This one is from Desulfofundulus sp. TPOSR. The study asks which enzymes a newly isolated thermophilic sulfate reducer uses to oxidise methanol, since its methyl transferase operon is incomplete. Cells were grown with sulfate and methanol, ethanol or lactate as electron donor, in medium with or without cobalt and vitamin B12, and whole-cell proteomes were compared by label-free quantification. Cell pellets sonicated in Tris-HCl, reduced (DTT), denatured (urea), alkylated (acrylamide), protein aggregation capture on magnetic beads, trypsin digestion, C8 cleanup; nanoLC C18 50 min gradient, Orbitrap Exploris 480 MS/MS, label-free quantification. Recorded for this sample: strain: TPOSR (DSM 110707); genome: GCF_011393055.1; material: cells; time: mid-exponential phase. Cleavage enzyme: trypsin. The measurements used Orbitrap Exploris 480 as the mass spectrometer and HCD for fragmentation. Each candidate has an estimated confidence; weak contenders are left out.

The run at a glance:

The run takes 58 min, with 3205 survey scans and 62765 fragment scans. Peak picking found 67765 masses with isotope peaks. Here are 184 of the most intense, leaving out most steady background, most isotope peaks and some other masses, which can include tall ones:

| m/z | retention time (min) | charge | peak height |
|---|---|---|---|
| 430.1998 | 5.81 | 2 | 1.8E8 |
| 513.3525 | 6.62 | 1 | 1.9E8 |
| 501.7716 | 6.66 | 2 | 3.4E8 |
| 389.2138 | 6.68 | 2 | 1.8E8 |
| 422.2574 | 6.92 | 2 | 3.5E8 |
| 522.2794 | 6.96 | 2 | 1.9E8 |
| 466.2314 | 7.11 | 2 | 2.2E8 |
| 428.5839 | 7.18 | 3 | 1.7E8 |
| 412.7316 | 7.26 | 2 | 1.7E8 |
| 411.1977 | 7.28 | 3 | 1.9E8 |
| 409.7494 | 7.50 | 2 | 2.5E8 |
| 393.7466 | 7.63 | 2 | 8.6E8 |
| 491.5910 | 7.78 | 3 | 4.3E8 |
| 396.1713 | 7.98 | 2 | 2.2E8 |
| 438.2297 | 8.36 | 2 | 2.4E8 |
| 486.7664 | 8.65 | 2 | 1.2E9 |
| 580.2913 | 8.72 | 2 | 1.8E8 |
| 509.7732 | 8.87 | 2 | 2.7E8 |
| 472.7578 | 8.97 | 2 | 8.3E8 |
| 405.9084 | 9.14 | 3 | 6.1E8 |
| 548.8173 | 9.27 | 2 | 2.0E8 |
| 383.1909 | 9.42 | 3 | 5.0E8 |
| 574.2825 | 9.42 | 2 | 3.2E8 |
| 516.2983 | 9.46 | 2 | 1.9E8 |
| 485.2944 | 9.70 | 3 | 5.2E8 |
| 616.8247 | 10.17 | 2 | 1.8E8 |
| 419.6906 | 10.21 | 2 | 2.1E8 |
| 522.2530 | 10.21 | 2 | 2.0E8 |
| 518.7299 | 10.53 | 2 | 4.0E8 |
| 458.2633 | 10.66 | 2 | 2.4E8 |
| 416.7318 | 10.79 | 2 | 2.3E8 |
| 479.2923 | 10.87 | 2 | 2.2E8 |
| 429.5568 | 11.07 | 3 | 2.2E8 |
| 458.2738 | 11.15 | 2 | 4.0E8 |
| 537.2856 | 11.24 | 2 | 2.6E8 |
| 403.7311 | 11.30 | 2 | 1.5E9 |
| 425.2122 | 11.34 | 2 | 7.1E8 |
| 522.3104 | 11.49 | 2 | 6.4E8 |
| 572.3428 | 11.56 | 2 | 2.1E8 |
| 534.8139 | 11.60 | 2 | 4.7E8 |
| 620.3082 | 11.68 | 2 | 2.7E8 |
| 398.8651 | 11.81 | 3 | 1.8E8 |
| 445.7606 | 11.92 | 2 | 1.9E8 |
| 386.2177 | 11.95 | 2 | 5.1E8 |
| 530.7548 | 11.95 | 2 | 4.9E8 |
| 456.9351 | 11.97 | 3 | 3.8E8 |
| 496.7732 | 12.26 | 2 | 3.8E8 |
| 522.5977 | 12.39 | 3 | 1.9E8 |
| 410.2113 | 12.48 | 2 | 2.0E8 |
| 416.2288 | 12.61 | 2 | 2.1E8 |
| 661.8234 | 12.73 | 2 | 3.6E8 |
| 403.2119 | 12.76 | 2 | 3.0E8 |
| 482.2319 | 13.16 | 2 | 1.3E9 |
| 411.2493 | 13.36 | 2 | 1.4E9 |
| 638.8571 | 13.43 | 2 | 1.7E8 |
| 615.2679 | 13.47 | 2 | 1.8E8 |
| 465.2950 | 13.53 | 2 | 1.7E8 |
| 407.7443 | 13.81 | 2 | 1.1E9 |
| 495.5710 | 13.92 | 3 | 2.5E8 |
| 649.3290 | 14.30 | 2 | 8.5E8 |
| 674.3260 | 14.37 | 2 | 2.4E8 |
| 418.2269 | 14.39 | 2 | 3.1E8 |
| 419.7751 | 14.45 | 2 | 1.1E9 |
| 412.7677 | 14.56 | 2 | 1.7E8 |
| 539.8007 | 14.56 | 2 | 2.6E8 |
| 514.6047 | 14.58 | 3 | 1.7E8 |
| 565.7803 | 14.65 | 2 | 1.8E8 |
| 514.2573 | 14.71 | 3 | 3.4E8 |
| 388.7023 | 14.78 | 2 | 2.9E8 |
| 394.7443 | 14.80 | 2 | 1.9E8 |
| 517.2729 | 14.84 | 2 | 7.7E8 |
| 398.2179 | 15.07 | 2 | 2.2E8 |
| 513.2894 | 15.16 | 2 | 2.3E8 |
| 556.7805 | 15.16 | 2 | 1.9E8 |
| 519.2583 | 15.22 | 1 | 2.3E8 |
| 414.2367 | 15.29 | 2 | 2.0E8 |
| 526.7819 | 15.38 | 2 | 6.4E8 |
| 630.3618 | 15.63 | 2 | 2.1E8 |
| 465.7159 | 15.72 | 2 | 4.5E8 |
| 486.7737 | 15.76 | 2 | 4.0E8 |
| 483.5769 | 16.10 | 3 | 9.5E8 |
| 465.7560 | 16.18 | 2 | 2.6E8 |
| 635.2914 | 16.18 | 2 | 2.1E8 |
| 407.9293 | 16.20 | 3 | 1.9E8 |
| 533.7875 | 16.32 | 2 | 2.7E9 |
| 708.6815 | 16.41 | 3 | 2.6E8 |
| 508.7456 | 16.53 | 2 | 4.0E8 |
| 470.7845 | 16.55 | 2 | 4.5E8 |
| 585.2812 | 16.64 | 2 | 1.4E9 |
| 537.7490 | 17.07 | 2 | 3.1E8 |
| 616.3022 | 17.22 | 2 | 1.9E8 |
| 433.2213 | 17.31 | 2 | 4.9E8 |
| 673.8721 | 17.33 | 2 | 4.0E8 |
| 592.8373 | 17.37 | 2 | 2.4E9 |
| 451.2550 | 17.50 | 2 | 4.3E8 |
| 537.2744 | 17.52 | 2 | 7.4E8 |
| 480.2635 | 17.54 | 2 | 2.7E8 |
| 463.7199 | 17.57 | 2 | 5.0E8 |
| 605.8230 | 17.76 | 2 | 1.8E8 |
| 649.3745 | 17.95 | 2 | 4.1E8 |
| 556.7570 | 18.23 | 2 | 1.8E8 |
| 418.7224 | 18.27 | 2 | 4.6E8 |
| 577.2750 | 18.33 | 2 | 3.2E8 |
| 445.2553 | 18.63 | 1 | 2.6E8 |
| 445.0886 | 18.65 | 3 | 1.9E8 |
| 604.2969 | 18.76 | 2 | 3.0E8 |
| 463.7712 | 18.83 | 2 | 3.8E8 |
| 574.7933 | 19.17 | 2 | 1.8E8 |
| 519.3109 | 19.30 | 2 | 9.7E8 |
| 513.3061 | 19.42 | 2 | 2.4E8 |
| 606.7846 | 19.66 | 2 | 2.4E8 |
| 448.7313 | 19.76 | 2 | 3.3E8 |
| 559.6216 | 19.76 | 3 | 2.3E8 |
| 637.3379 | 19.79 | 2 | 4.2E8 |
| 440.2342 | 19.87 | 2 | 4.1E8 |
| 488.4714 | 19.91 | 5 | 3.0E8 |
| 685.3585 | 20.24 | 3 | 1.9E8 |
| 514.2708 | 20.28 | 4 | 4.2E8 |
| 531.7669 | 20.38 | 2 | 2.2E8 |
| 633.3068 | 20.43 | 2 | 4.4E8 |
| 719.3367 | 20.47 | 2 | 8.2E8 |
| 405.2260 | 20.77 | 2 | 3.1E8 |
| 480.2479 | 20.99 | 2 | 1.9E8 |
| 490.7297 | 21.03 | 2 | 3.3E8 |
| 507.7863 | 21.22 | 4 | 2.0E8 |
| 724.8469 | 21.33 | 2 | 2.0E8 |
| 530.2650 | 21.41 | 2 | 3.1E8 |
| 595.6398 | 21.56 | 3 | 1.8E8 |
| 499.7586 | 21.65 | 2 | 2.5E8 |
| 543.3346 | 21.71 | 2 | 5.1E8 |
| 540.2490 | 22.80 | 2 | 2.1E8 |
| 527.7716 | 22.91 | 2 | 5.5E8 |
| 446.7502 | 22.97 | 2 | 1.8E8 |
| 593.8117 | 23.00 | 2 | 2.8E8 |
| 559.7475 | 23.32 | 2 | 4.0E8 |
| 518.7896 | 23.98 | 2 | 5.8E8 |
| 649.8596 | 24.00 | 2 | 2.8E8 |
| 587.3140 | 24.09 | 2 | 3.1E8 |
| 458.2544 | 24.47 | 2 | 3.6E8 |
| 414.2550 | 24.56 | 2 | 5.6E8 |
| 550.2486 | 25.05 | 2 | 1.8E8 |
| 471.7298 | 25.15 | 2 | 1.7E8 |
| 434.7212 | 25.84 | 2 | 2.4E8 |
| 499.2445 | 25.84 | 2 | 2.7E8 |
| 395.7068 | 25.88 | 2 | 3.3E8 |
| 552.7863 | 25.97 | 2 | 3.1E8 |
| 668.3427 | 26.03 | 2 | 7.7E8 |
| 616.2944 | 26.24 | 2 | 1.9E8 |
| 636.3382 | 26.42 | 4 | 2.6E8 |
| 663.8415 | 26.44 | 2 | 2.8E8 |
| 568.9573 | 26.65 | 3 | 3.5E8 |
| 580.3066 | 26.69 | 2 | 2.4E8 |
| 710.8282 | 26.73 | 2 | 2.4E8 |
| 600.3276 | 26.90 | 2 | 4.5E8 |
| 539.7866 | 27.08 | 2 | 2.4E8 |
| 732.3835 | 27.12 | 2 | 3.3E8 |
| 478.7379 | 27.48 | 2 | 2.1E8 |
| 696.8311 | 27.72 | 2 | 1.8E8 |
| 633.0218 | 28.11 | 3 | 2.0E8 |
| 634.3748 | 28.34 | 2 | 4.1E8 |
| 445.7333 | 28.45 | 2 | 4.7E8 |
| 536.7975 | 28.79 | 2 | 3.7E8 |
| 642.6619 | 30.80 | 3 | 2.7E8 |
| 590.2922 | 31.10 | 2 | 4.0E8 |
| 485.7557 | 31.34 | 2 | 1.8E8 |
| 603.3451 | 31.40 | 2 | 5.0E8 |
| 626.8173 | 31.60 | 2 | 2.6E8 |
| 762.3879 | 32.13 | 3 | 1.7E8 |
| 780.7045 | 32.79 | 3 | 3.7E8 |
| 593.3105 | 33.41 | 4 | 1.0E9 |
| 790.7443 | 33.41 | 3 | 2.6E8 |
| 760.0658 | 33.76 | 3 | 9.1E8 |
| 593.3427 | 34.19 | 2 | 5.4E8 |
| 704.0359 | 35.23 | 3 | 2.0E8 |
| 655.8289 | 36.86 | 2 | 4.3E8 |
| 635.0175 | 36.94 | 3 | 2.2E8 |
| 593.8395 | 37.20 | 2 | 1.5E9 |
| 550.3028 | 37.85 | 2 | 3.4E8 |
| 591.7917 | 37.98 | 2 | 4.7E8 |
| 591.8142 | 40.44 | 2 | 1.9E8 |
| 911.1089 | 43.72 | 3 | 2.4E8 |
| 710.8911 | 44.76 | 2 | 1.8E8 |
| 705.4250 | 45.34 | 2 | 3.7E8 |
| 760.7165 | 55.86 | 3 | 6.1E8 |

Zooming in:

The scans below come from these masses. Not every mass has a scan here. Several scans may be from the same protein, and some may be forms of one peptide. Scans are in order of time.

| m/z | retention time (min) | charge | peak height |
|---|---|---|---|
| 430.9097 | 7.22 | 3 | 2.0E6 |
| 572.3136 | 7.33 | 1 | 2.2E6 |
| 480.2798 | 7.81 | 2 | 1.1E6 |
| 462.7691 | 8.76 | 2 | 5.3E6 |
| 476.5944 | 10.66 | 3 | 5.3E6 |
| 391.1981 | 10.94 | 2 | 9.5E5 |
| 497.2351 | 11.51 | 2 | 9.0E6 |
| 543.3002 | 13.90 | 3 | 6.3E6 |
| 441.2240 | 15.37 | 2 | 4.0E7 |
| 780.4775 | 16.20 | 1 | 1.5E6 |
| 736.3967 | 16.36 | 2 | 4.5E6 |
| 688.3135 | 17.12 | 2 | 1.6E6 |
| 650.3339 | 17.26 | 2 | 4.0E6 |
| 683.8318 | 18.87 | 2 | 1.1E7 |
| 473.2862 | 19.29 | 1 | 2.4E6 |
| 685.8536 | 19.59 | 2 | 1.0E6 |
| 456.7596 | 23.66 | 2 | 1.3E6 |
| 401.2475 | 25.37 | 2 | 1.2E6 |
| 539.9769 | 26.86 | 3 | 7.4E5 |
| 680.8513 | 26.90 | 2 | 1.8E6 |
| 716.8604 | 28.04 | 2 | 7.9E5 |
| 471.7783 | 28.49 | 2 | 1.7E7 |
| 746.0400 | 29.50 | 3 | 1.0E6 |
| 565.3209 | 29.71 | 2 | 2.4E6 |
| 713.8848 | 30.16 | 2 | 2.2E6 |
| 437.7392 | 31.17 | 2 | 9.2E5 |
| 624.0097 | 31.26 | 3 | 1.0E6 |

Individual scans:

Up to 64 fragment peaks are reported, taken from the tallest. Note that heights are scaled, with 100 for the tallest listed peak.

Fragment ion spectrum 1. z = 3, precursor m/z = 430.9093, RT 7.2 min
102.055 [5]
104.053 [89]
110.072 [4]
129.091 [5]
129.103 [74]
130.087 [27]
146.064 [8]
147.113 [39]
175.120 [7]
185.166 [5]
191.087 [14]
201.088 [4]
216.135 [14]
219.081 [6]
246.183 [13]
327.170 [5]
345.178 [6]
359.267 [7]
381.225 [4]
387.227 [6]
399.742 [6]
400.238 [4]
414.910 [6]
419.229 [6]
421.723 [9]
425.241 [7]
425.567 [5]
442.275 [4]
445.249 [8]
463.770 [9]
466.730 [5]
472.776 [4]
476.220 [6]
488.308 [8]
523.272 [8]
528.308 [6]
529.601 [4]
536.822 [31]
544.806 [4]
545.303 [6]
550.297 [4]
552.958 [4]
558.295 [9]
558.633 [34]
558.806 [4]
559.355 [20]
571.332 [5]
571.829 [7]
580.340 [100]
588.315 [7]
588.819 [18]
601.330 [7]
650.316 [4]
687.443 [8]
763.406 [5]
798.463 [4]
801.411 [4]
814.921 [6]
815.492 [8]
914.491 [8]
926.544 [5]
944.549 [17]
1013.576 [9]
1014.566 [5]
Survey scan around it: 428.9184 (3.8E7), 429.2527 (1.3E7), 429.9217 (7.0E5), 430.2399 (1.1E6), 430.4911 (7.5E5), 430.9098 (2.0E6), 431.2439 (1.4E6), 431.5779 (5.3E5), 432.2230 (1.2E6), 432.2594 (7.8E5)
Peak identities:
Imm-E: 102.055
Imm-M: 104.053
y1-H2O: 129.103
y1-NH3: 130.087
y1: 147.113
a2: 191.087
int. AE: 201.088
int. SK: 216.135
b2: 219.081
y2: 246.183
int. SKE-H2O: 327.170
int. SKE: 345.178
y3: 359.267
y10+++: 387.227
y7-NH3++: 399.742
y8-H2O++: 463.770
b8++: 466.730
y8++: 472.776
b4: 476.220
y4: 488.308
b9++: 523.272
y9-NH3++: 528.308
y9++: 536.822
y5: 559.355
y10-H2O++: 571.332
y10-NH3++: 571.829
y10++: 580.340
y6: 687.443
y7-NH3: 798.463
y7: 815.492
y8-H2O: 926.544
y8: 944.549
Interpretation: MSKEQKAELVK
Match confidence: 99%

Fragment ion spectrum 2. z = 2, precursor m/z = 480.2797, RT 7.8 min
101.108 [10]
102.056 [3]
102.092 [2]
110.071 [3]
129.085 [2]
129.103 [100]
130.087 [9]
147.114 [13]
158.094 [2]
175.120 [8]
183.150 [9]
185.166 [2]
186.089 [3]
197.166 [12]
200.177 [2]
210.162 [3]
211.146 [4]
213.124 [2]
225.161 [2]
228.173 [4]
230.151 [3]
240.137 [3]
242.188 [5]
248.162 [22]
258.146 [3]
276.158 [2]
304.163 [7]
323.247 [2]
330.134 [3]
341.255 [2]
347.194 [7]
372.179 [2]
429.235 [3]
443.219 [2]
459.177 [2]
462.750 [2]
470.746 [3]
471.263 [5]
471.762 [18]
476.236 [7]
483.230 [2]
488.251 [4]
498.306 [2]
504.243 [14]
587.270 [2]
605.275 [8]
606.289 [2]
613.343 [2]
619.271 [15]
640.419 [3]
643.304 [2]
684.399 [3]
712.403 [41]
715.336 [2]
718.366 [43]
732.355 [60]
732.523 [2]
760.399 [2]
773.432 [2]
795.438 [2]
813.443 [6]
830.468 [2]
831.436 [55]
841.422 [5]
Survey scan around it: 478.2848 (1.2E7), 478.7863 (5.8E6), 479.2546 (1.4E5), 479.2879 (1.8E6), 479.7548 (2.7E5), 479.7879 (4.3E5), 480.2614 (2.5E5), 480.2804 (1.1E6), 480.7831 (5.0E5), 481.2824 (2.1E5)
Peak identities:
a1: 101.108
Imm-E: 102.056
y1-H2O: 129.103
y1-NH3: 130.087
y1: 147.114
b2-NH3: 225.161
b2: 242.188
y2-H2O: 258.146
y2: 276.158
int. EEA: 330.134
y3: 347.194
int. IEE: 372.179
int. IEEA: 443.219
int. EEAE: 459.177
parent-H2O++: 471.263
parent-NH3++: 471.762
y4: 476.236
y5-H2O: 587.270
y5: 605.275
b6: 684.399
y6: 718.366
b7-H2O: 795.438
b7: 813.443
y7: 831.436
Interpretation: KIIEEAEK
Match confidence: 90%

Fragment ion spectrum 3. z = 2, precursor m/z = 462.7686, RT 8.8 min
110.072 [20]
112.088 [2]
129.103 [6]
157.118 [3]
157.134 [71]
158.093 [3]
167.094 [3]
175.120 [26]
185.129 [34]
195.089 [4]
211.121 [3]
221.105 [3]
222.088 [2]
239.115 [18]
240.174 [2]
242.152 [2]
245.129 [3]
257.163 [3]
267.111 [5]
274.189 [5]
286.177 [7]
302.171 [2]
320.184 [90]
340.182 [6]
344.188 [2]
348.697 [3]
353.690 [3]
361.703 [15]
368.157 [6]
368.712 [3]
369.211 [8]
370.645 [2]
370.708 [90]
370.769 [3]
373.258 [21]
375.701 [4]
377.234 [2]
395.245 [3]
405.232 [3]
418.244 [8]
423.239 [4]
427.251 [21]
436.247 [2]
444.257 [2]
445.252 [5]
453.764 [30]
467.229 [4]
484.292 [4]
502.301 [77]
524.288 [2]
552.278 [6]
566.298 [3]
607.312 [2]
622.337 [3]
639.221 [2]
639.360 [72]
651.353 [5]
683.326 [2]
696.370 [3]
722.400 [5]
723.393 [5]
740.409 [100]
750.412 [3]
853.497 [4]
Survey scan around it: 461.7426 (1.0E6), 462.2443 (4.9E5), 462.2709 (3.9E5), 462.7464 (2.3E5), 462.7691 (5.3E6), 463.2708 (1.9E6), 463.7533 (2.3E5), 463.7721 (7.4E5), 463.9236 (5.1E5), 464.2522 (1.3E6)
Peak identities:
Imm-H: 110.072
Imm-R-NH3: 112.088
a2: 157.134
y1-NH3: 158.093
y1: 175.120
b2: 185.129
int. TH-CO: 211.121
int. TH-H2O: 221.105
int. TH: 239.115
y2-NH3: 257.163
int. HE: 267.111
y2: 274.189
b3: 286.177
y5++: 320.184
y6-H2O++: 361.703
int. THE: 368.157
y6++: 370.708
y3: 373.258
a4: 395.245
y7-H2O++: 418.244
b4: 423.239
y7++: 427.251
parent-H2O++: 453.764
int. THEV: 467.229
y4-H2O: 484.292
y4: 502.301
a5: 524.288
b5: 552.278
y5-NH3: 622.337
y5: 639.360
b6: 651.353
y6-H2O: 722.400
y6: 740.409
b7: 750.412
y7: 853.497
Interpretation: ALTHEVVR
Match confidence: 99%

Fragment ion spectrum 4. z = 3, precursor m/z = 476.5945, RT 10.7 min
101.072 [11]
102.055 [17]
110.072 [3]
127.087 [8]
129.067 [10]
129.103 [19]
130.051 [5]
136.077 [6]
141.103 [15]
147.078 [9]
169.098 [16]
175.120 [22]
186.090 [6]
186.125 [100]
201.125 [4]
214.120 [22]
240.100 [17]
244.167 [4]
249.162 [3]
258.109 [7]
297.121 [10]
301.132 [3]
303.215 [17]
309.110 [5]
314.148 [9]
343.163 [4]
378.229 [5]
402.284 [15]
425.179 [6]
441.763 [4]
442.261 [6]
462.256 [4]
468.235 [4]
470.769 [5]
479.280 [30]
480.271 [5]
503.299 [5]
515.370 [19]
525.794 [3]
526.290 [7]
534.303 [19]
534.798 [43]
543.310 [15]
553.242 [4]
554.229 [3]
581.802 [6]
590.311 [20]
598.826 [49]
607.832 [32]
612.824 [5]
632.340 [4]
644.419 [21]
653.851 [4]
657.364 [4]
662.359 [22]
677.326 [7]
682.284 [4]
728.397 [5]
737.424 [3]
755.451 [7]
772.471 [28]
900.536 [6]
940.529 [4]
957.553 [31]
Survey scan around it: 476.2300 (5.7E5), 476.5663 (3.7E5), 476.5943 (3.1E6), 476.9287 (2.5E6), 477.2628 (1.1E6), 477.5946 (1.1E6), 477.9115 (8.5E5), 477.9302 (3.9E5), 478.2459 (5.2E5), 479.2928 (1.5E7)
Peak identities:
Imm-Q: 101.072
Imm-E: 102.055
y1: 175.120
int. QG: 186.090
a2: 186.125
b2: 214.120
int. EQ-H2O: 240.100
int. EQ: 258.109
y2: 303.215
int. QGQ: 314.148
b3: 343.163
y6-NH3++: 378.229
y3: 402.284
y7-H2O++: 441.763
y7-NH3++: 442.261
y8-NH3++: 470.769
y8++: 479.280
y4: 515.370
y9-H2O++: 534.303
y9-NH3++: 534.798
y9++: 543.310
y10-H2O++: 598.826
y10++: 607.832
y5: 644.419
y11++: 657.364
y6-NH3: 755.451
y6: 772.471
y7: 900.536
y8-NH3: 940.529
y8: 957.553
Interpretation: NVEQGQQELVKR
Match confidence: 99%

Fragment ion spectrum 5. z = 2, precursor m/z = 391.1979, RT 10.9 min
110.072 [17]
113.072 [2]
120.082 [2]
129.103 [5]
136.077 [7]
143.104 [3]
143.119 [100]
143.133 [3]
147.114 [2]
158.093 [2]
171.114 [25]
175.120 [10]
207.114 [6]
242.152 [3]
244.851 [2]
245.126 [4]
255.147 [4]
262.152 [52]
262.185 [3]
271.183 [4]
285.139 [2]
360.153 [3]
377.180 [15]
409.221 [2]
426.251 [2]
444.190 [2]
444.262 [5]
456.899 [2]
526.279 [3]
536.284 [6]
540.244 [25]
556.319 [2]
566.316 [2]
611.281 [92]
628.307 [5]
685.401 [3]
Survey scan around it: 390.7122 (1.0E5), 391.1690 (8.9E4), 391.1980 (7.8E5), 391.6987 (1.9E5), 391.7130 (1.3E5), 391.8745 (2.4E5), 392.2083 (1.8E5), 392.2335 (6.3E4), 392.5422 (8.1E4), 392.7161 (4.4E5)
Peak identities:
Imm-Y: 136.077
a2: 143.119
y1-NH3: 158.093
b2: 171.114
y1: 175.120
b3: 242.152
y2-NH3: 245.126
y2: 262.152
y3-NH3: 360.153
y3: 377.180
y4: 540.244
y5: 611.281
Interpretation: GIAYDSR
Match confidence: 99%

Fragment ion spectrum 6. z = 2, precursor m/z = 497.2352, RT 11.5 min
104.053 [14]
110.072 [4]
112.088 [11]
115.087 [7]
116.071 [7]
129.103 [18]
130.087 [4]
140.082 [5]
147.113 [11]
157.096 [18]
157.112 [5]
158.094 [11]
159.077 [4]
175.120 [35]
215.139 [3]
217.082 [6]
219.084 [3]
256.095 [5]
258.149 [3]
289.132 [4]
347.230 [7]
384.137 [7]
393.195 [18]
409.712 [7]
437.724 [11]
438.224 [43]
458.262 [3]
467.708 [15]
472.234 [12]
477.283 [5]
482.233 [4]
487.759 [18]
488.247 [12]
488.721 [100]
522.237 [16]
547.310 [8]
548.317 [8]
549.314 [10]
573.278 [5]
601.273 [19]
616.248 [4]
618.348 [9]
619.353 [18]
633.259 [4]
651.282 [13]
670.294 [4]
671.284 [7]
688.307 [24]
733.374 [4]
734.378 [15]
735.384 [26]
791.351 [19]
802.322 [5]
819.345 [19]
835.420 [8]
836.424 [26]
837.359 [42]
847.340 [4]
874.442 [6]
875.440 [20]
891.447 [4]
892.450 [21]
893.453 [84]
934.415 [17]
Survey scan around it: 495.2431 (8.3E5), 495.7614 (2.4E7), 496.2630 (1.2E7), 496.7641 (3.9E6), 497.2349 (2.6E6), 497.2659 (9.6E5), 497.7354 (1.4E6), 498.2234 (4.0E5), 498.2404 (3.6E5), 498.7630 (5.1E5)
Peak identities:
Imm-M: 104.053
Imm-R-NH3: 112.088
y1-NH3: 158.094
y1: 175.120
y2-NH3: 289.132
y3: 393.195
b3: 472.234
parent-NH3++: 488.721
y4: 522.237
a4: 573.278
b4: 601.273
y5-H2O: 633.259
y5: 651.282
b5-H2O: 670.294
b5-NH3: 671.284
b5: 688.307
a6: 791.351
b6-NH3: 802.322
b6: 819.345
y6: 837.359
Interpretation: RWEESMR
Match confidence: 99%

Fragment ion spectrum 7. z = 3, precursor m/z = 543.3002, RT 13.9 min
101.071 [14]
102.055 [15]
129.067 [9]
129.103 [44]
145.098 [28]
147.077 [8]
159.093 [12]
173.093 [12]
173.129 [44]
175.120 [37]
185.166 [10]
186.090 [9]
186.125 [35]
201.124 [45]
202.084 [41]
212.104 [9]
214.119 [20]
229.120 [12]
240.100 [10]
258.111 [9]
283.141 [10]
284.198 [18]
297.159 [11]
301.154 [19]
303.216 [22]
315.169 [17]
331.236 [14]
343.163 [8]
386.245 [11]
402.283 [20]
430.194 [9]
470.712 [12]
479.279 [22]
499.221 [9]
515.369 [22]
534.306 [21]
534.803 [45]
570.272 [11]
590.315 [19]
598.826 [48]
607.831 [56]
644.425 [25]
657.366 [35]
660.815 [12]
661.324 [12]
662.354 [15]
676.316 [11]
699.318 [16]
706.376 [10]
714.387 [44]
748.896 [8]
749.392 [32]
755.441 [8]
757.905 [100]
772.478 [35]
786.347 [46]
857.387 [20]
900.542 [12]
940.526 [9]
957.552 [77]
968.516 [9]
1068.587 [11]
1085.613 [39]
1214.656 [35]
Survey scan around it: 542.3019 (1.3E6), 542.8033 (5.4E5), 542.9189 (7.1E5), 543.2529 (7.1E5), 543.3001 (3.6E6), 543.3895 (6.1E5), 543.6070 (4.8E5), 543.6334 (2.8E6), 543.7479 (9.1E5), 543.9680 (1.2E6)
Compared with scan 4, this peptide measures about 200.12 Da heavier. Shared peaks include that scan's y2, y3, y4, y6, y8, y8++, y10++ and y11++.
Peak identities:
Imm-Q: 101.071
Imm-E: 102.055
a2: 173.129
y1: 175.120
int. NV-CO: 186.125
b2: 201.124
int. SN: 202.084
int. NV: 214.119
int. VE: 229.120
int. EQ-H2O: 240.100
int. EQ: 258.111
int. SNV-H2O: 283.141
b3-H2O: 297.159
int. SNV: 301.154
y2: 303.216
b3: 315.169
int. NVE: 343.163
y3: 402.283
int. SNVE: 430.194
y8++: 479.279
y4: 515.369
y9-H2O++: 534.306
y10-H2O++: 598.826
y10++: 607.831
y11++: 657.366
y12++: 714.387
y13-H2O++: 748.896
y13-NH3++: 749.392
y6-NH3: 755.441
y13++: 757.905
y6: 772.478
y8-NH3: 940.526
y8: 957.552
y9-NH3: 1068.587
y9: 1085.613
y10: 1214.656
Interpretation: ISNVEQGQQELVKR
Match confidence: 99%

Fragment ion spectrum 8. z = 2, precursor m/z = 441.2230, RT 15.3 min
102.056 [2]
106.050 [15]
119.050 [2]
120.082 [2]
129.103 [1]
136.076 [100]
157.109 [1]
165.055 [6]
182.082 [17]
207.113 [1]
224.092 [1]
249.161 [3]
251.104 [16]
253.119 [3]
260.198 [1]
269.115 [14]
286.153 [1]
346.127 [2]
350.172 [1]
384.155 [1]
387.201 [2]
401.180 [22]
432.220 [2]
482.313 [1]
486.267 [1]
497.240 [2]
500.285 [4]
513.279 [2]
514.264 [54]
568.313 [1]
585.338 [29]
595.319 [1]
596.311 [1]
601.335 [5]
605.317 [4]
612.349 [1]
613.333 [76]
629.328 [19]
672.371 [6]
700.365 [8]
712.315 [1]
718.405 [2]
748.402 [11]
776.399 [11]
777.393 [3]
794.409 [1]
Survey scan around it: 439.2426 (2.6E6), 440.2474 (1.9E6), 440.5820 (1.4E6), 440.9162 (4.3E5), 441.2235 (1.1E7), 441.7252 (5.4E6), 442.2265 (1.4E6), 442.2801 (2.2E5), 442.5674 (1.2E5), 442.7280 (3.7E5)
Peak identities:
Imm-E: 102.056
Imm-Y: 136.076
y1: 182.082
y2: 253.119
b2: 286.153
b3: 387.201
parent-H2O++: 432.220
b4: 500.285
a5: 601.335
b5: 629.328
a6: 672.371
b6: 700.365
Interpretation: RETLEAY
Match confidence: 80%

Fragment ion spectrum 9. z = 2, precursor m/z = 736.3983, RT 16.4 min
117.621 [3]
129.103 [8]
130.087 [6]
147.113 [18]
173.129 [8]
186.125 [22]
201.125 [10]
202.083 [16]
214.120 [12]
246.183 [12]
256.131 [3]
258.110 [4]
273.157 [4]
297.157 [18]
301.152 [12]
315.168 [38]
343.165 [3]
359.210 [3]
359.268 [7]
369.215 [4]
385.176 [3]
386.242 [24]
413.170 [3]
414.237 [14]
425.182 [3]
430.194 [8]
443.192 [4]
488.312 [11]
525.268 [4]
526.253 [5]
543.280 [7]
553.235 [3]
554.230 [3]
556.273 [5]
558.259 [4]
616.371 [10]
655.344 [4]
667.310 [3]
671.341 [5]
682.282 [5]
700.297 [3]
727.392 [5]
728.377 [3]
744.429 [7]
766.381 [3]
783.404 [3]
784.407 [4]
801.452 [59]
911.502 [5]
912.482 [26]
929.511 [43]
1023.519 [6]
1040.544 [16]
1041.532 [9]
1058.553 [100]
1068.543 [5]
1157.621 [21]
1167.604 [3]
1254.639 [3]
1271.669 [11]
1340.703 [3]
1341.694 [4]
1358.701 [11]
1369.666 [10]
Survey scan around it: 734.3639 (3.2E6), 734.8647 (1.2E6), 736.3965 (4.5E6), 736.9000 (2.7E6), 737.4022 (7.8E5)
Against scan 7, the neutral mass is about 156.10 Da lighter. Recurring here: scan 7's b2 and b3. Shifted by that mass: that scan's y2 to 147.113 (y1 here), y3 to 246.183 (y2 here), y4 to 359.268 (y3 here), y6 to 616.371 (y5 here), y8 to 801.452 (y7 here).
Peak identities:
y1-H2O: 129.103
y1-NH3: 130.087
y1: 147.113
a2: 173.129
int. NV-CO: 186.125
b2: 201.125
int. SN: 202.083
int. NV: 214.120
y2: 246.183
int. EQ: 258.110
b3-H2O: 297.157
int. SNV: 301.152
b3: 315.168
int. NVE: 343.165
y3: 359.268
a4: 386.242
b4: 414.237
int. SNVE: 430.194
int. EQGQ: 443.192
y4: 488.312
b5-H2O: 525.268
b5-NH3: 526.253
b5: 543.280
y5: 616.371
b6: 671.341
parent-H2O++: 727.392
y6: 744.429
y7: 801.452
y8-H2O: 911.502
y8-NH3: 912.482
y8: 929.511
y9-H2O: 1040.544
y9-NH3: 1041.532
y9: 1058.553
y10: 1157.621
y11-NH3: 1254.639
y11: 1271.669
y12: 1358.701
Interpretation: ISNVEQGQQELVK
Match confidence: 99%

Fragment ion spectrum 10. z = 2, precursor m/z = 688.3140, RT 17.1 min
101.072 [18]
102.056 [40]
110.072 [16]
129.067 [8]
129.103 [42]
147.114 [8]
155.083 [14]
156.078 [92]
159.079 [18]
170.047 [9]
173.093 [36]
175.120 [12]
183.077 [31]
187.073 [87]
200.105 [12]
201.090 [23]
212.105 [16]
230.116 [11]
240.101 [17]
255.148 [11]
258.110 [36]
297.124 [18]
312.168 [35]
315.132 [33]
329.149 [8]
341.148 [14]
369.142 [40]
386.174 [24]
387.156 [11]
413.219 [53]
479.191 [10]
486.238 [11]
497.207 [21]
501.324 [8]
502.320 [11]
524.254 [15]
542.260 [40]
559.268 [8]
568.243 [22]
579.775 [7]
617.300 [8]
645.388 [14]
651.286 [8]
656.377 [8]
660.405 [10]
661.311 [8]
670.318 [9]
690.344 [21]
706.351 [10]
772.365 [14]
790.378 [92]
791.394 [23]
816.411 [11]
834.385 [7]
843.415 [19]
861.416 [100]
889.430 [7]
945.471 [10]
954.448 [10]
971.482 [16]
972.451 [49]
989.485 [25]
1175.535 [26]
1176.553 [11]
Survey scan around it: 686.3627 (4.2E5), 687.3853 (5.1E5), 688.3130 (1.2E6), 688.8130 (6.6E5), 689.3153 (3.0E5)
Peak identities:
Imm-Q: 101.072
a1: 102.056
Imm-H: 110.072
int. AG: 129.067
y1: 156.078
int. TG: 159.079
a2: 173.093
b2-H2O: 183.077
int. GE: 187.073
int. QA: 200.105
b2: 201.090
a3: 230.116
b3-H2O: 240.101
y2: 255.148
b3: 258.110
int. GEQ-H2O: 297.124
y3: 312.168
int. GEQ: 315.132
int. EQA: 329.149
b4-H2O: 369.142
b4: 387.156
y4: 413.219
y9-H2O++: 486.238
b5-H2O: 497.207
y5-H2O: 524.254
y5: 542.260
b6-H2O: 568.243
y7-H2O: 772.365
y7: 790.378
y8-H2O: 843.415
y8: 861.416
y9-H2O: 971.482
y9-NH3: 972.451
y9: 989.485
y11: 1175.535
Interpretation: EAGEQATFETGVH
Match confidence: 99%

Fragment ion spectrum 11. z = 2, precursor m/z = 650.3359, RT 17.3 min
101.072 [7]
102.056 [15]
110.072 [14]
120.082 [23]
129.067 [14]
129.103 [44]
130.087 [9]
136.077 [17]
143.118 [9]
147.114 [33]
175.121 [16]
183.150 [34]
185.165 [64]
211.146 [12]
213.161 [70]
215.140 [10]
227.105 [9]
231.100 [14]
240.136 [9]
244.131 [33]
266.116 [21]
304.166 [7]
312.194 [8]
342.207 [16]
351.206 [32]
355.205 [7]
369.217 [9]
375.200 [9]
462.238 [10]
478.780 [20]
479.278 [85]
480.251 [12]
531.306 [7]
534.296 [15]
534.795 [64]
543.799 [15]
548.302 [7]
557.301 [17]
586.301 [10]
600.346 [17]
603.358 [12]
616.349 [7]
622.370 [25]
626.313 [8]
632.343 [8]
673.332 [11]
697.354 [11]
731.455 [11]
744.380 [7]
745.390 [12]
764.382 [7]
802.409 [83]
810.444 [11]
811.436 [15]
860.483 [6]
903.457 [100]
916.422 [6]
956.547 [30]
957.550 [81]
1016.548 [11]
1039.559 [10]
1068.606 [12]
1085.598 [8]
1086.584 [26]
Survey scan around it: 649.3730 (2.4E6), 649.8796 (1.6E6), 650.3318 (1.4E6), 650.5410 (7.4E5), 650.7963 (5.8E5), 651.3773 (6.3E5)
Peak identities:
Imm-Q: 101.072
a1: 102.056
y1: 175.121
b3-H2O: 266.116
y2: 304.166
int. PIT: 312.194
int. GPIT: 369.217
y3: 375.200
b5-H2O: 480.251
y10-H2O++: 548.302
y10++: 557.301
y5: 616.349
y6: 745.390
y7: 802.409
y8: 903.457
y9: 1016.548
Interpretation: EGPITGEQIAER
Match confidence: 99%

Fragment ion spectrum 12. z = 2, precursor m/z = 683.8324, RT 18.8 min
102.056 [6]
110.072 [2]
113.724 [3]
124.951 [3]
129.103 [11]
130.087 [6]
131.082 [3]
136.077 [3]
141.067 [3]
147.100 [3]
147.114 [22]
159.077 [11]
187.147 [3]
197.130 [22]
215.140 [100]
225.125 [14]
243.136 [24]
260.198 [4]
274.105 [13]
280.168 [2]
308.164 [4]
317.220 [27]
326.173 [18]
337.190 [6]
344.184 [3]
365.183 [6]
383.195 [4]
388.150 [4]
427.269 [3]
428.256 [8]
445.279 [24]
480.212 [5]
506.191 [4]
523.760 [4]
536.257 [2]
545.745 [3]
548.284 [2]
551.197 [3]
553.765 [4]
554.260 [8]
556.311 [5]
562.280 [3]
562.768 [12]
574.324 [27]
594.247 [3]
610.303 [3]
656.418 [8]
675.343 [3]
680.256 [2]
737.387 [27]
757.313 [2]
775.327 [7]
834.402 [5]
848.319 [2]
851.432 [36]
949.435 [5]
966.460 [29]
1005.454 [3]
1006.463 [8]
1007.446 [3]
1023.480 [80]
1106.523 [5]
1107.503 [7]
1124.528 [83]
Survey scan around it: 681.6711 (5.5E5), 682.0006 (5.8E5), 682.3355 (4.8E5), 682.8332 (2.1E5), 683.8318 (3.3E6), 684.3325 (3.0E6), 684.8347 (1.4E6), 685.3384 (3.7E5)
Peak identities:
a1: 102.056
y1-H2O: 129.103
y1-NH3: 130.087
int. TG-CO: 131.082
Imm-Y: 136.077
int. TG-H2O: 141.067
y1: 147.114
int. TG: 159.077
a2: 215.140
b2-H2O: 225.125
b2: 243.136
y2: 260.198
int. TGD: 274.105
y3: 317.220
b3-H2O: 326.173
b3: 344.184
b4-H2O: 383.195
int. TGDN: 388.150
y4-H2O: 427.269
y4-NH3: 428.256
y4: 445.279
y10-H2O++: 553.765
y10-NH3++: 554.260
y5-H2O: 556.311
y10++: 562.768
y5: 574.324
y11-H2O++: 610.303
y6: 737.387
b7-H2O: 775.327
y7-NH3: 834.402
y7: 851.432
y8-NH3: 949.435
y8: 966.460
y9: 1023.480
y10-H2O: 1106.523
y10-NH3: 1107.503
y10: 1124.528
Interpretation: ELTGDNYEQGLK
Match confidence: 99%

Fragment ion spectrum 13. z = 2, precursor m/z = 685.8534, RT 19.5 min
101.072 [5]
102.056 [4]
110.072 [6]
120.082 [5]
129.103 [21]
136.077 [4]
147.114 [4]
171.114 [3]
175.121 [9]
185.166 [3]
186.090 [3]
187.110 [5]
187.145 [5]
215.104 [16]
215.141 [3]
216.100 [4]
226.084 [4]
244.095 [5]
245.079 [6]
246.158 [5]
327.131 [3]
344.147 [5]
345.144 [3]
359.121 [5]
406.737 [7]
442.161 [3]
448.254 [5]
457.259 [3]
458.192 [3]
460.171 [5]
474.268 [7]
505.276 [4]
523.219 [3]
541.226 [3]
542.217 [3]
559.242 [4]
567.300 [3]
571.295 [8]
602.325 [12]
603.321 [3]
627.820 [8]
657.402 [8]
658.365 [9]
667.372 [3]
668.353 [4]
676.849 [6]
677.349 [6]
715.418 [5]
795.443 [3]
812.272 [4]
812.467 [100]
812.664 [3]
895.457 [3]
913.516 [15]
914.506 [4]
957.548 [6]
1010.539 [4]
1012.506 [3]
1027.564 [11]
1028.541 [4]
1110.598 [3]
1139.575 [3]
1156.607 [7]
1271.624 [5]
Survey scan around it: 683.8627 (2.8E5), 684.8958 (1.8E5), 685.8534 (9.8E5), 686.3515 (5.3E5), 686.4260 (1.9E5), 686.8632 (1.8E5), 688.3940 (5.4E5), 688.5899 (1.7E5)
Peak identities:
Imm-Q: 101.072
Imm-E: 102.056
int. VA: 171.114
y1: 175.121
a2: 187.110
b2: 215.104
int. NT: 216.100
int. EN-H2O: 226.084
int. EN: 244.095
int. DE: 245.079
y2: 246.158
int. ENT-H2O: 327.131
b3: 344.147
int. ENT: 345.144
int. DEN: 359.121
y7++: 406.737
y8-H2O++: 448.254
y8++: 457.259
b4: 458.192
int. DENT: 460.171
y4: 474.268
y9-H2O++: 505.276
b5-H2O: 541.226
b5-NH3: 542.217
b5: 559.242
y5: 602.325
parent-H2O++: 676.849
parent-NH3++: 677.349
y6: 715.418
y7-NH3: 795.443
y7: 812.467
y8: 913.516
y9-NH3: 1010.539
y9: 1027.564
y10-NH3: 1139.575
y10: 1156.607
y11: 1271.624
Interpretation: VDENTPIQEVAR
Match confidence: 99%

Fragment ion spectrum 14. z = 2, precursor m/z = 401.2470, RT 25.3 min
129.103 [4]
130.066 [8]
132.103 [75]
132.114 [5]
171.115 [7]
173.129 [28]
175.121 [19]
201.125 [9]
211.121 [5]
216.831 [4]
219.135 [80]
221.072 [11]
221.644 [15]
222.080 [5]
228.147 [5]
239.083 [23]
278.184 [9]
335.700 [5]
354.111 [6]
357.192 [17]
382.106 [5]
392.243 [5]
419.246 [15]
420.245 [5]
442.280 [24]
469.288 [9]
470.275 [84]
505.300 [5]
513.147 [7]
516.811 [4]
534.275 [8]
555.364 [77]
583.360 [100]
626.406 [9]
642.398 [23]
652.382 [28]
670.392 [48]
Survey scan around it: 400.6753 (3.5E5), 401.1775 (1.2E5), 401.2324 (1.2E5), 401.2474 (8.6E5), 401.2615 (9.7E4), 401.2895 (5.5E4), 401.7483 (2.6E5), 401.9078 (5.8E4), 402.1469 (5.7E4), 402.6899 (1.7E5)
Peak identities:
y1: 132.103
y2-H2O: 201.125
b2-NH3: 211.121
y2: 219.135
b2: 228.147
b6++: 335.700
b3: 357.192
parent-H2O++: 392.243
a4: 442.280
b4: 470.275
a5: 555.364
b5: 583.360
a6: 642.398
b6-H2O: 652.382
b6: 670.392
Interpretation: AREIISL
Match confidence: 90%

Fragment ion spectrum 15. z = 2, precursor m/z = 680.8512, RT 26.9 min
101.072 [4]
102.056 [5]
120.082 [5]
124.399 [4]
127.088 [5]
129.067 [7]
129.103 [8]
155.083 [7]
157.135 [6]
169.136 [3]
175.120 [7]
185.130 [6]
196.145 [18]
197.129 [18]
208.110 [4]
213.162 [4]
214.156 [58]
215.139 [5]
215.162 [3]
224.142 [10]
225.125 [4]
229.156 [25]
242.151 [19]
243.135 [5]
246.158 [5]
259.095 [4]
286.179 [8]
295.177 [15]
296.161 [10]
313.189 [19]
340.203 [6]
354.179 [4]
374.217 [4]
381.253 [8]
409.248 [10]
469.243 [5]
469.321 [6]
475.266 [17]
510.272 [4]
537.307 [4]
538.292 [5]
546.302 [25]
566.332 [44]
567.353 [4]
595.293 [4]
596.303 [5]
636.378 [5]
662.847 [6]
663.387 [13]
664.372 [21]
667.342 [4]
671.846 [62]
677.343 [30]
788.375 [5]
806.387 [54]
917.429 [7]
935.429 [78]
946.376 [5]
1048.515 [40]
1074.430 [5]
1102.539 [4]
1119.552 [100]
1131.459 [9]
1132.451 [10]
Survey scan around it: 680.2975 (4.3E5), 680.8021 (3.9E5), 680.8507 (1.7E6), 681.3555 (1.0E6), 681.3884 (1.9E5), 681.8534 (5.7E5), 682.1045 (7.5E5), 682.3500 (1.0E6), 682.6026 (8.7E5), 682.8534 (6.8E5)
Peak identities:
a1: 101.072
Imm-E: 102.056
int. IA-CO: 157.135
y1: 175.120
int. IA: 185.130
a2: 214.156
int. LE-CO: 215.139
b2-H2O: 224.142
b2-NH3: 225.125
b2: 242.151
int. LE: 243.135
y2: 246.158
int. EE: 259.095
b3-H2O: 295.177
b3-NH3: 296.161
b3: 313.189
y3: 374.217
b4-NH3: 409.248
y4: 475.266
b5-H2O: 537.307
b5-NH3: 538.292
y5: 546.302
parent-H2O++: 671.846
y6: 677.343
y7-H2O: 788.375
y7: 806.387
y8: 935.429
y9: 1048.515
y10: 1119.552
Interpretation: QIALEEMATQAR
Match confidence: 90%
Alternative assignments: QIALEEMTAQAR - 5%

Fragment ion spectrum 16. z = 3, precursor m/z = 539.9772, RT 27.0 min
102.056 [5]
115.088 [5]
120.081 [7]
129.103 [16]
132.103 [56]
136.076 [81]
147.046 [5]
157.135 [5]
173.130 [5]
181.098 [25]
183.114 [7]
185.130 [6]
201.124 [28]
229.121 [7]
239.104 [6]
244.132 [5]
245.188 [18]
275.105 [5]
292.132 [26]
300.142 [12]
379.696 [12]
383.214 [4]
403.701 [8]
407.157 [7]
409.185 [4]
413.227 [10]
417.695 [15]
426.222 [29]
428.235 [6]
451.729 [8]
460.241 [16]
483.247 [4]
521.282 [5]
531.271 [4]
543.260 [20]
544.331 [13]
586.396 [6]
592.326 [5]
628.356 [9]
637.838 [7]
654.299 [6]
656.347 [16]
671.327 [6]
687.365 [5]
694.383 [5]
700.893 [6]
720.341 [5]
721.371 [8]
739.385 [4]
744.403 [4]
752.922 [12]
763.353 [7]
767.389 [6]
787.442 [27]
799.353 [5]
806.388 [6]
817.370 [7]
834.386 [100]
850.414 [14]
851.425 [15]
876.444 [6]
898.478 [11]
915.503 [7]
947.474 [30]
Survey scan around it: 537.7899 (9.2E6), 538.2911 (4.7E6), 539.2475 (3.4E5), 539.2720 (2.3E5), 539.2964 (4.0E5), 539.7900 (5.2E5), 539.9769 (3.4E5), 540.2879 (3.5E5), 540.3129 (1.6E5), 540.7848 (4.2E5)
Peak identities: no assignments
Interpretation: unidentified

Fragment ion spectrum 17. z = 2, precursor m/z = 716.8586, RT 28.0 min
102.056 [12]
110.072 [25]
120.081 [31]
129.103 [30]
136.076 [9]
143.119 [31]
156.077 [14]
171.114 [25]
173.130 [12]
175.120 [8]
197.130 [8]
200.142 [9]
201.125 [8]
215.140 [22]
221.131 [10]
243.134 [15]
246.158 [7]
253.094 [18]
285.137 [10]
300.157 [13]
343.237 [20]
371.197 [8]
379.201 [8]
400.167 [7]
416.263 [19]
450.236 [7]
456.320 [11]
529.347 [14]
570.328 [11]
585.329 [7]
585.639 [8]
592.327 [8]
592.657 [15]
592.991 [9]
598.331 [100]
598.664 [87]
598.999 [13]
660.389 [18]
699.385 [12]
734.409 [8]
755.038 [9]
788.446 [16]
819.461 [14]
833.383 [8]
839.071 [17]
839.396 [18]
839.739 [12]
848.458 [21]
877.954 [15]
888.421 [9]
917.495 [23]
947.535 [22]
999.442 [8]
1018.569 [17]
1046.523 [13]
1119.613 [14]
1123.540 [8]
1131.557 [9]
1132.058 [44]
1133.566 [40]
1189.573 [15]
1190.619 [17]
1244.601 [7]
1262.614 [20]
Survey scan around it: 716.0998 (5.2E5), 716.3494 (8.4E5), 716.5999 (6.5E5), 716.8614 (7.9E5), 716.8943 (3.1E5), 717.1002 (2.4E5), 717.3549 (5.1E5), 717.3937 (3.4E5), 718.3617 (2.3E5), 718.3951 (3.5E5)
Peak identities:
Imm-E: 102.056
a2: 143.119
b2: 171.114
y1: 175.120
y2: 246.158
b3: 300.157
y4: 416.263
y8-H2O++: 450.236
y5: 529.347
y6: 660.389
y7: 788.446
y8: 917.495
b9-H2O: 999.442
y9: 1046.523
y10: 1133.566
y11-H2O: 1244.601
y11: 1262.614
Interpretation: AVESEEQMLGLAR
Match confidence: 90%

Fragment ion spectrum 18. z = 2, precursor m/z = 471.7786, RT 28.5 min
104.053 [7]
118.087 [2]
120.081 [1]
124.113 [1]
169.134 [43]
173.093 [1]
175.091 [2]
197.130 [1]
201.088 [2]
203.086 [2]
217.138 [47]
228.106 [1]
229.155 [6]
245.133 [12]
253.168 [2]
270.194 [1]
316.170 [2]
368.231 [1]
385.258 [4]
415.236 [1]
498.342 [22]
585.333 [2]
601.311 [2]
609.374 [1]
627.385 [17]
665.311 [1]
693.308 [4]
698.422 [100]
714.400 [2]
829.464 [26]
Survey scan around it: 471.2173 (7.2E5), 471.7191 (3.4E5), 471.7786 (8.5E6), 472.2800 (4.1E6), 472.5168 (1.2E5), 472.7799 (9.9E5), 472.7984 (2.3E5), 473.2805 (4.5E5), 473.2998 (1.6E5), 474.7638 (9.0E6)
Peak identities:
Imm-M: 104.053
int. AE-CO: 173.093
int. MA-CO: 175.091
int. AE: 201.088
int. MA: 203.086
a2: 217.138
y2: 229.155
b2: 245.133
int. LR: 270.194
b3: 316.170
y3-NH3: 368.231
y3: 385.258
y7++: 415.236
y4: 498.342
y5-H2O: 609.374
y5: 627.385
y6: 698.422
b6: 714.400
y7: 829.464
Interpretation: LMAELRPL
Match confidence: 99%

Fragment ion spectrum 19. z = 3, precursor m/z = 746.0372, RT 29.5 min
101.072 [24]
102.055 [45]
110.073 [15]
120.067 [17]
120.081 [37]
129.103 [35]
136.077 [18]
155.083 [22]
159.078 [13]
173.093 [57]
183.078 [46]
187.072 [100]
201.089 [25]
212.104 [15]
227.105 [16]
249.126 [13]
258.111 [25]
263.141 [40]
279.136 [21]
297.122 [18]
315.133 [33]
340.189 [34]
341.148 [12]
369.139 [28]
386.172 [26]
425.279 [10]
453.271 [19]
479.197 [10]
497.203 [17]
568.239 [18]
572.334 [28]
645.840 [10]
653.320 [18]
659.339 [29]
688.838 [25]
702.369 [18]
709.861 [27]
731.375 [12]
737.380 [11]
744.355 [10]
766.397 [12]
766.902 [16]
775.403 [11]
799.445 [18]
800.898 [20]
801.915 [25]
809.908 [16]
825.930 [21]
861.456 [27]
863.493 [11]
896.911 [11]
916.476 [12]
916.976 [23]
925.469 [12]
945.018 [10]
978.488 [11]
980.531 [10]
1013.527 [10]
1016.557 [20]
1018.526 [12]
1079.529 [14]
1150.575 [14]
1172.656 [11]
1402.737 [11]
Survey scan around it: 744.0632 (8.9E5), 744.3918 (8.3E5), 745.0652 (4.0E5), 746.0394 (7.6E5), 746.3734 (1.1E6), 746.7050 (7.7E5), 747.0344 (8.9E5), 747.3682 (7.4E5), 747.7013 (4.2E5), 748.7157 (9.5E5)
Against scan 10, this peptide measures about 860.48 Da heavier. The peaks in common include that scan's b2 and b3. Moved by the same mass: that scan's y1 to 1016.557 (y9 here), y3 to 1172.656 (y11 here), y5 to 1402.737 (y13 here).
Peak identities:
Imm-Q: 101.072
a1: 102.055
Imm-H: 110.073
y1: 120.067
Imm-F: 120.081
a2: 173.093
b2-H2O: 183.078
b2: 201.089
b3: 258.111
int. GEQ-H2O: 297.122
int. GEQ: 315.133
int. PEL: 340.189
b4-H2O: 369.139
int. AGEQ: 386.172
int. PELI: 453.271
b5-H2O: 497.203
b6-H2O: 568.239
y5: 572.334
y14-H2O++: 766.397
y14-H2O++ isotope: 766.902
y14++: 775.403
y15++: 825.930
y16++: 861.456
y17-H2O++: 916.476
y17-NH3++: 916.976
y17++: 925.469
y9: 1016.557
y19++: 1018.526
y11: 1172.656
y13: 1402.737
Interpretation: EAGEQATFETGVHGLHPELIT
Match confidence: 99%

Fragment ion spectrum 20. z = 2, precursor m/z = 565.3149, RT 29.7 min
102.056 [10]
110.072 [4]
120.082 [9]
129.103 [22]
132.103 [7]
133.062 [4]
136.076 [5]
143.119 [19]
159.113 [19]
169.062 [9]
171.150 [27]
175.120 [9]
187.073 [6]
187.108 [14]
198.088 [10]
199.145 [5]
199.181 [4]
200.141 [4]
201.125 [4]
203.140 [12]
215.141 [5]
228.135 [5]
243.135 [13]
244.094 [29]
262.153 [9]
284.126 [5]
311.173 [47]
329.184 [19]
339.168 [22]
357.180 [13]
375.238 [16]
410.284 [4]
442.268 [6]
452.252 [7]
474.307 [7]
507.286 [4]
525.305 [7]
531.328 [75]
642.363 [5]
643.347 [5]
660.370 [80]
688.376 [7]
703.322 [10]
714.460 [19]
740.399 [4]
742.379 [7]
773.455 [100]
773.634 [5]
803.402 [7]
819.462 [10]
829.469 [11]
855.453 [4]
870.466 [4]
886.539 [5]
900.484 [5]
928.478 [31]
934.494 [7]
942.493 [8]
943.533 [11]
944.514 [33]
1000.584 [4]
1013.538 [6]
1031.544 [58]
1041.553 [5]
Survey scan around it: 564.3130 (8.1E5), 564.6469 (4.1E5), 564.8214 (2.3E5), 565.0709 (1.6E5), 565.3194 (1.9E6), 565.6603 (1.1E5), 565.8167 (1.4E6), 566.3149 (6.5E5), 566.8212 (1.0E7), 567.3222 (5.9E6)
Peak identities:
a1: 102.056
b2-H2O: 169.062
y1: 175.120
b2: 187.073
int. IS: 201.125
int. LE-CO: 215.141
int. GGI: 228.135
int. LE: 243.135
b3: 244.094
y2: 262.153
a4: 329.184
b4-H2O: 339.168
b4: 357.180
y3: 375.238
b5-H2O: 452.252
y4: 474.307
y5: 531.328
y6-H2O: 642.363
y6-NH3: 643.347
y6: 660.370
y7: 773.455
y8: 886.539
y10: 1000.584
Interpretation: EGGILEGVISR
Match confidence: 99%

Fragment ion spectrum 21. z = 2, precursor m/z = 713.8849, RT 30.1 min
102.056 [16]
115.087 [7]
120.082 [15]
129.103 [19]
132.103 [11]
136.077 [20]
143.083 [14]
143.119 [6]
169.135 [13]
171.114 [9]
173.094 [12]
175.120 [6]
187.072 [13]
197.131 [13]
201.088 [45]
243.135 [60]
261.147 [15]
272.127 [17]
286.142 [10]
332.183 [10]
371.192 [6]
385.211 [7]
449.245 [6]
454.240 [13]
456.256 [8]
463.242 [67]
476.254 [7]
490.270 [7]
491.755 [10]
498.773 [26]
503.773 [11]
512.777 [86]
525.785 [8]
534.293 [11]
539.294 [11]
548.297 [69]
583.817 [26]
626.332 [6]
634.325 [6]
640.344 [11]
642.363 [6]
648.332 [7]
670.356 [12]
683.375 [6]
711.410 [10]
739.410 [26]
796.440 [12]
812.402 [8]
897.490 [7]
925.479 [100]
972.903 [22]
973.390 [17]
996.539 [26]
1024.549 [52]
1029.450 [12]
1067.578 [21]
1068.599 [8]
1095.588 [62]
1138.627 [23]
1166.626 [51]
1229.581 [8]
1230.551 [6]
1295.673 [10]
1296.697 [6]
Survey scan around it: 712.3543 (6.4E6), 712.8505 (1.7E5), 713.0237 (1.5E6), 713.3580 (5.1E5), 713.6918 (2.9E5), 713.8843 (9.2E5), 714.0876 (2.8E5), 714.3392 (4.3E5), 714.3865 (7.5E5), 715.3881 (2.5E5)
Peak identities:
Imm-E: 102.056
int. AA-CO: 115.087
y1: 132.103
int. AA: 143.083
a2: 143.119
b2: 171.114
int. AE-CO: 173.094
int. GE: 187.072
int. AE: 201.088
y2-H2O: 243.135
y2: 261.147
int. AAE: 272.127
int. VGE: 286.142
y3: 332.183
int. EVAA: 371.192
y4-H2O: 385.211
b9-H2O++: 454.240
b4: 456.256
b9++: 463.242
b10-H2O++: 503.773
b10++: 512.777
b11-H2O++: 539.294
b11++: 548.297
b12++: 583.817
b6: 640.344
b13++: 648.332
y7-H2O: 670.356
b7: 739.410
b8: 796.440
a9: 897.490
b9: 925.479
b10: 1024.549
b11: 1095.588
a12: 1138.627
b12: 1166.626
b13: 1295.673
Interpretation: LGREPSVGEVAAEL
Match confidence: 99%

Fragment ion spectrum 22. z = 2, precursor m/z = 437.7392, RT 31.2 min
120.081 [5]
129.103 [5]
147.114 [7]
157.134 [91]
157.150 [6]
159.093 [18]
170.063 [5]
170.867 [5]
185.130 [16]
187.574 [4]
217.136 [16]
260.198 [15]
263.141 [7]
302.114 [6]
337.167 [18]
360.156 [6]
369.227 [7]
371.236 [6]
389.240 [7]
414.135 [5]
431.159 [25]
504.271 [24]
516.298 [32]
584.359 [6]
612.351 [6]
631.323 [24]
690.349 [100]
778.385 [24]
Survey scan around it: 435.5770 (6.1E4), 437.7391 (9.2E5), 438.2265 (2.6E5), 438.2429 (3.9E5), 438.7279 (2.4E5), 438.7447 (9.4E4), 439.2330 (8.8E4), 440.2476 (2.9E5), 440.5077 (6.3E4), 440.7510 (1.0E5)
Peak identities:
y1-H2O: 129.103
y1: 147.114
a2: 157.134
Imm-W: 159.093
b2: 185.130
y2: 260.198
int. WD: 302.114
y5-NH3++: 337.167
y3-H2O: 371.236
y3: 389.240
int. WDE: 431.159
y4: 504.271
y5: 690.349
Interpretation: ALWDEIK
Match confidence: 99%

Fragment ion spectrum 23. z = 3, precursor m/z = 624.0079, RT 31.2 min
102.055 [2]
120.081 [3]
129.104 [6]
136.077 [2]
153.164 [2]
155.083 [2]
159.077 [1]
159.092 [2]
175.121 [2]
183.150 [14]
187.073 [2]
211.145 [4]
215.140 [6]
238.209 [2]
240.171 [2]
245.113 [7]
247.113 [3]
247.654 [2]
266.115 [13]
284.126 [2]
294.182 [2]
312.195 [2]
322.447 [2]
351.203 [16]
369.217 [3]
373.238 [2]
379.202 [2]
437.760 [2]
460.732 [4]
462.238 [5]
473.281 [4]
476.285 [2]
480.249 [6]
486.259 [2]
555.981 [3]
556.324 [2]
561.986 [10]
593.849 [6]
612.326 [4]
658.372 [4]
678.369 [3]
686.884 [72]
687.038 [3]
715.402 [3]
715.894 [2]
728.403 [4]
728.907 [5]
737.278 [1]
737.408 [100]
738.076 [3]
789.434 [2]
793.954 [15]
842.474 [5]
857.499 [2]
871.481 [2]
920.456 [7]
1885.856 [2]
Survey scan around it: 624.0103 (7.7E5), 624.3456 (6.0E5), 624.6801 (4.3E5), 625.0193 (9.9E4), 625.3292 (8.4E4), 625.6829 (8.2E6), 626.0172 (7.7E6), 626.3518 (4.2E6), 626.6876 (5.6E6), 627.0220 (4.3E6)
Peak identities:
a1: 102.055
int. GP: 155.083
a2: 159.077
y1: 175.121
int. PI-CO: 183.150
b2: 187.073
int. PI: 211.145
int. IT: 215.140
b3-H2O: 266.115
b3: 284.126
int. PIT-H2O: 294.182
int. PIT: 312.195
int. GPIT: 369.217
y6++: 373.238
b4-H2O: 379.202
y7++: 437.760
y8++: 473.281
y4: 476.285
b5-H2O: 480.249
y15+++: 561.986
y10++: 593.849
y11++: 658.372
y12-NH3++: 678.369
y12++: 686.884
y13-H2O++: 728.403
y13-H2O++ isotope: 728.907
y13++: 737.408
y14++: 793.954
y15++: 842.474
y7-NH3: 857.499
Interpretation: EGPITGEQIAERLSLTR
Match confidence: 99%

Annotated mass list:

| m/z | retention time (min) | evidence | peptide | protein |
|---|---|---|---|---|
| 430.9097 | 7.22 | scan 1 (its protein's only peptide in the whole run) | MSKEQKAELVK | Tautomerase (A0A1M6LE45) (rests on one peptide) |
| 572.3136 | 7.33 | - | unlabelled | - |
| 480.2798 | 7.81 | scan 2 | KIIEEAEK | rny |
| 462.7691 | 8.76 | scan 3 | ALTHEVVR | 4Fe-4S dicluster domain-containing protein (A0A1M6K6D8) |
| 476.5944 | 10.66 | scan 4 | NVEQGQQELVKR | Chromosome partition protein Smc (A0A1M6IZG0) |
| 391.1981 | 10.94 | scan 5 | GIAYDSR | murE |
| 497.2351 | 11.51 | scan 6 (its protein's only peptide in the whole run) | RWEESMR | Malonyl CoA-acyl carrier protein transacylase (A0A1M6EL53) (rests on one peptide) |
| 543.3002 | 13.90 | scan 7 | ISNVEQGQQELVKR | Chromosome partition protein Smc (A0A1M6IZG0) |
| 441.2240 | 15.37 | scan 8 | RETLEAY (uncertain) | rny, if the peptide is right |
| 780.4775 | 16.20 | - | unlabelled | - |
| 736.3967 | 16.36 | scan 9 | ISNVEQGQQELVK | Chromosome partition protein Smc (A0A1M6IZG0) |
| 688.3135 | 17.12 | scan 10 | EAGEQATFETGVH | rny |
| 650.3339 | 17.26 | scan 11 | EGPITGEQIAER | CBS domain-containing protein (A0A1M6A5Q1) |
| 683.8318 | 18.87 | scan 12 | ELTGDNYEQGLK | 4Fe-4S dicluster domain-containing protein (A0A1M6K6D8) |
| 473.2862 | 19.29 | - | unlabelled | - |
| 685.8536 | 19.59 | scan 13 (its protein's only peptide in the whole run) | VDENTPIQEVAR | CBS domain-containing protein (A0A1M6C1F6) (rests on one peptide) |
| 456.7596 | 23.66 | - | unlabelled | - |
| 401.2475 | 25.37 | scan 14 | AREIISL | rny |
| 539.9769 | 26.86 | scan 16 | unlabelled | - |
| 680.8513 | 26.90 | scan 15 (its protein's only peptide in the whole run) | QIALEEMATQAR | UPF0145 protein SAMN02745219_00962 (A0A1M6DLC1) (rests on one peptide) |
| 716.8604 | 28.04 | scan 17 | AVESEEQMLGLAR | 3-deoxy-D-arabinoheptulosonate-7-phosphate synthase (A0A1M6HH68) |
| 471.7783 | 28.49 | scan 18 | LMAELRPL | 3-deoxy-D-arabinoheptulosonate-7-phosphate synthase (A0A1M6HH68) |
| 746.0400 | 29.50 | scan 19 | EAGEQATFETGVHGLHPELIT | rny |
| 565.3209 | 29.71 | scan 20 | EGGILEGVISR | CBS domain-containing protein (A0A1M6A5Q1) |
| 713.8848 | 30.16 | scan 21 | LGREPSVGEVAAEL | RNA polymerase sigma factor (A0A1M6HDQ1) |
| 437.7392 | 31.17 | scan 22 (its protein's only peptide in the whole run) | ALWDEIK | (4Fe-4S)-binding protein (A0A6N7IWK0) (rests on one peptide) |
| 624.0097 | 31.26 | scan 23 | EGPITGEQIAERLSLTR | CBS domain-containing protein (A0A1M6A5Q1) |

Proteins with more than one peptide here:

- Scans 2, 10, 14 and 19: 4 peptides of Ribonuclease Y (rny, A0A1M6B8V6, Desulfofundulus thermosubterraneus). These scans cover residues 41-48, 182-188 and 293-313 of its 512 residues. Scan 8 may belong here too.
- Scans 3 and 12: 2 peptides of 4Fe-4S dicluster domain-containing protein (SAMN02745219_02793, A0A1M6K6D8, Desulfofundulus thermosubterraneus). These scans cover residues 49-60 and 71-78 of its 133 residues.
- Scans 4, 7 and 9: 3 peptides of Chromosome partition protein Smc (SAMN02745219_02459, A0A1M6IZG0, Desulfofundulus thermosubterraneus). These scans cover residues 57-68 and 104-117 of its 255 residues.
- Scans 11, 20 and 23: 3 peptides of CBS domain-containing protein (SAMN02745219_00019, A0A1M6A5Q1, Desulfofundulus thermosubterraneus). These scans cover residues 17-33 and 113-123 of its 212 residues.
- Scans 17 and 18: 2 peptides of 3-deoxy-D-arabinoheptulosonate-7-phosphate synthase (SAMN02745219_02015, A0A1M6HH68, Desulfofundulus thermosubterraneus). These scans cover residues 38-50 and 257-264 of its 273 residues.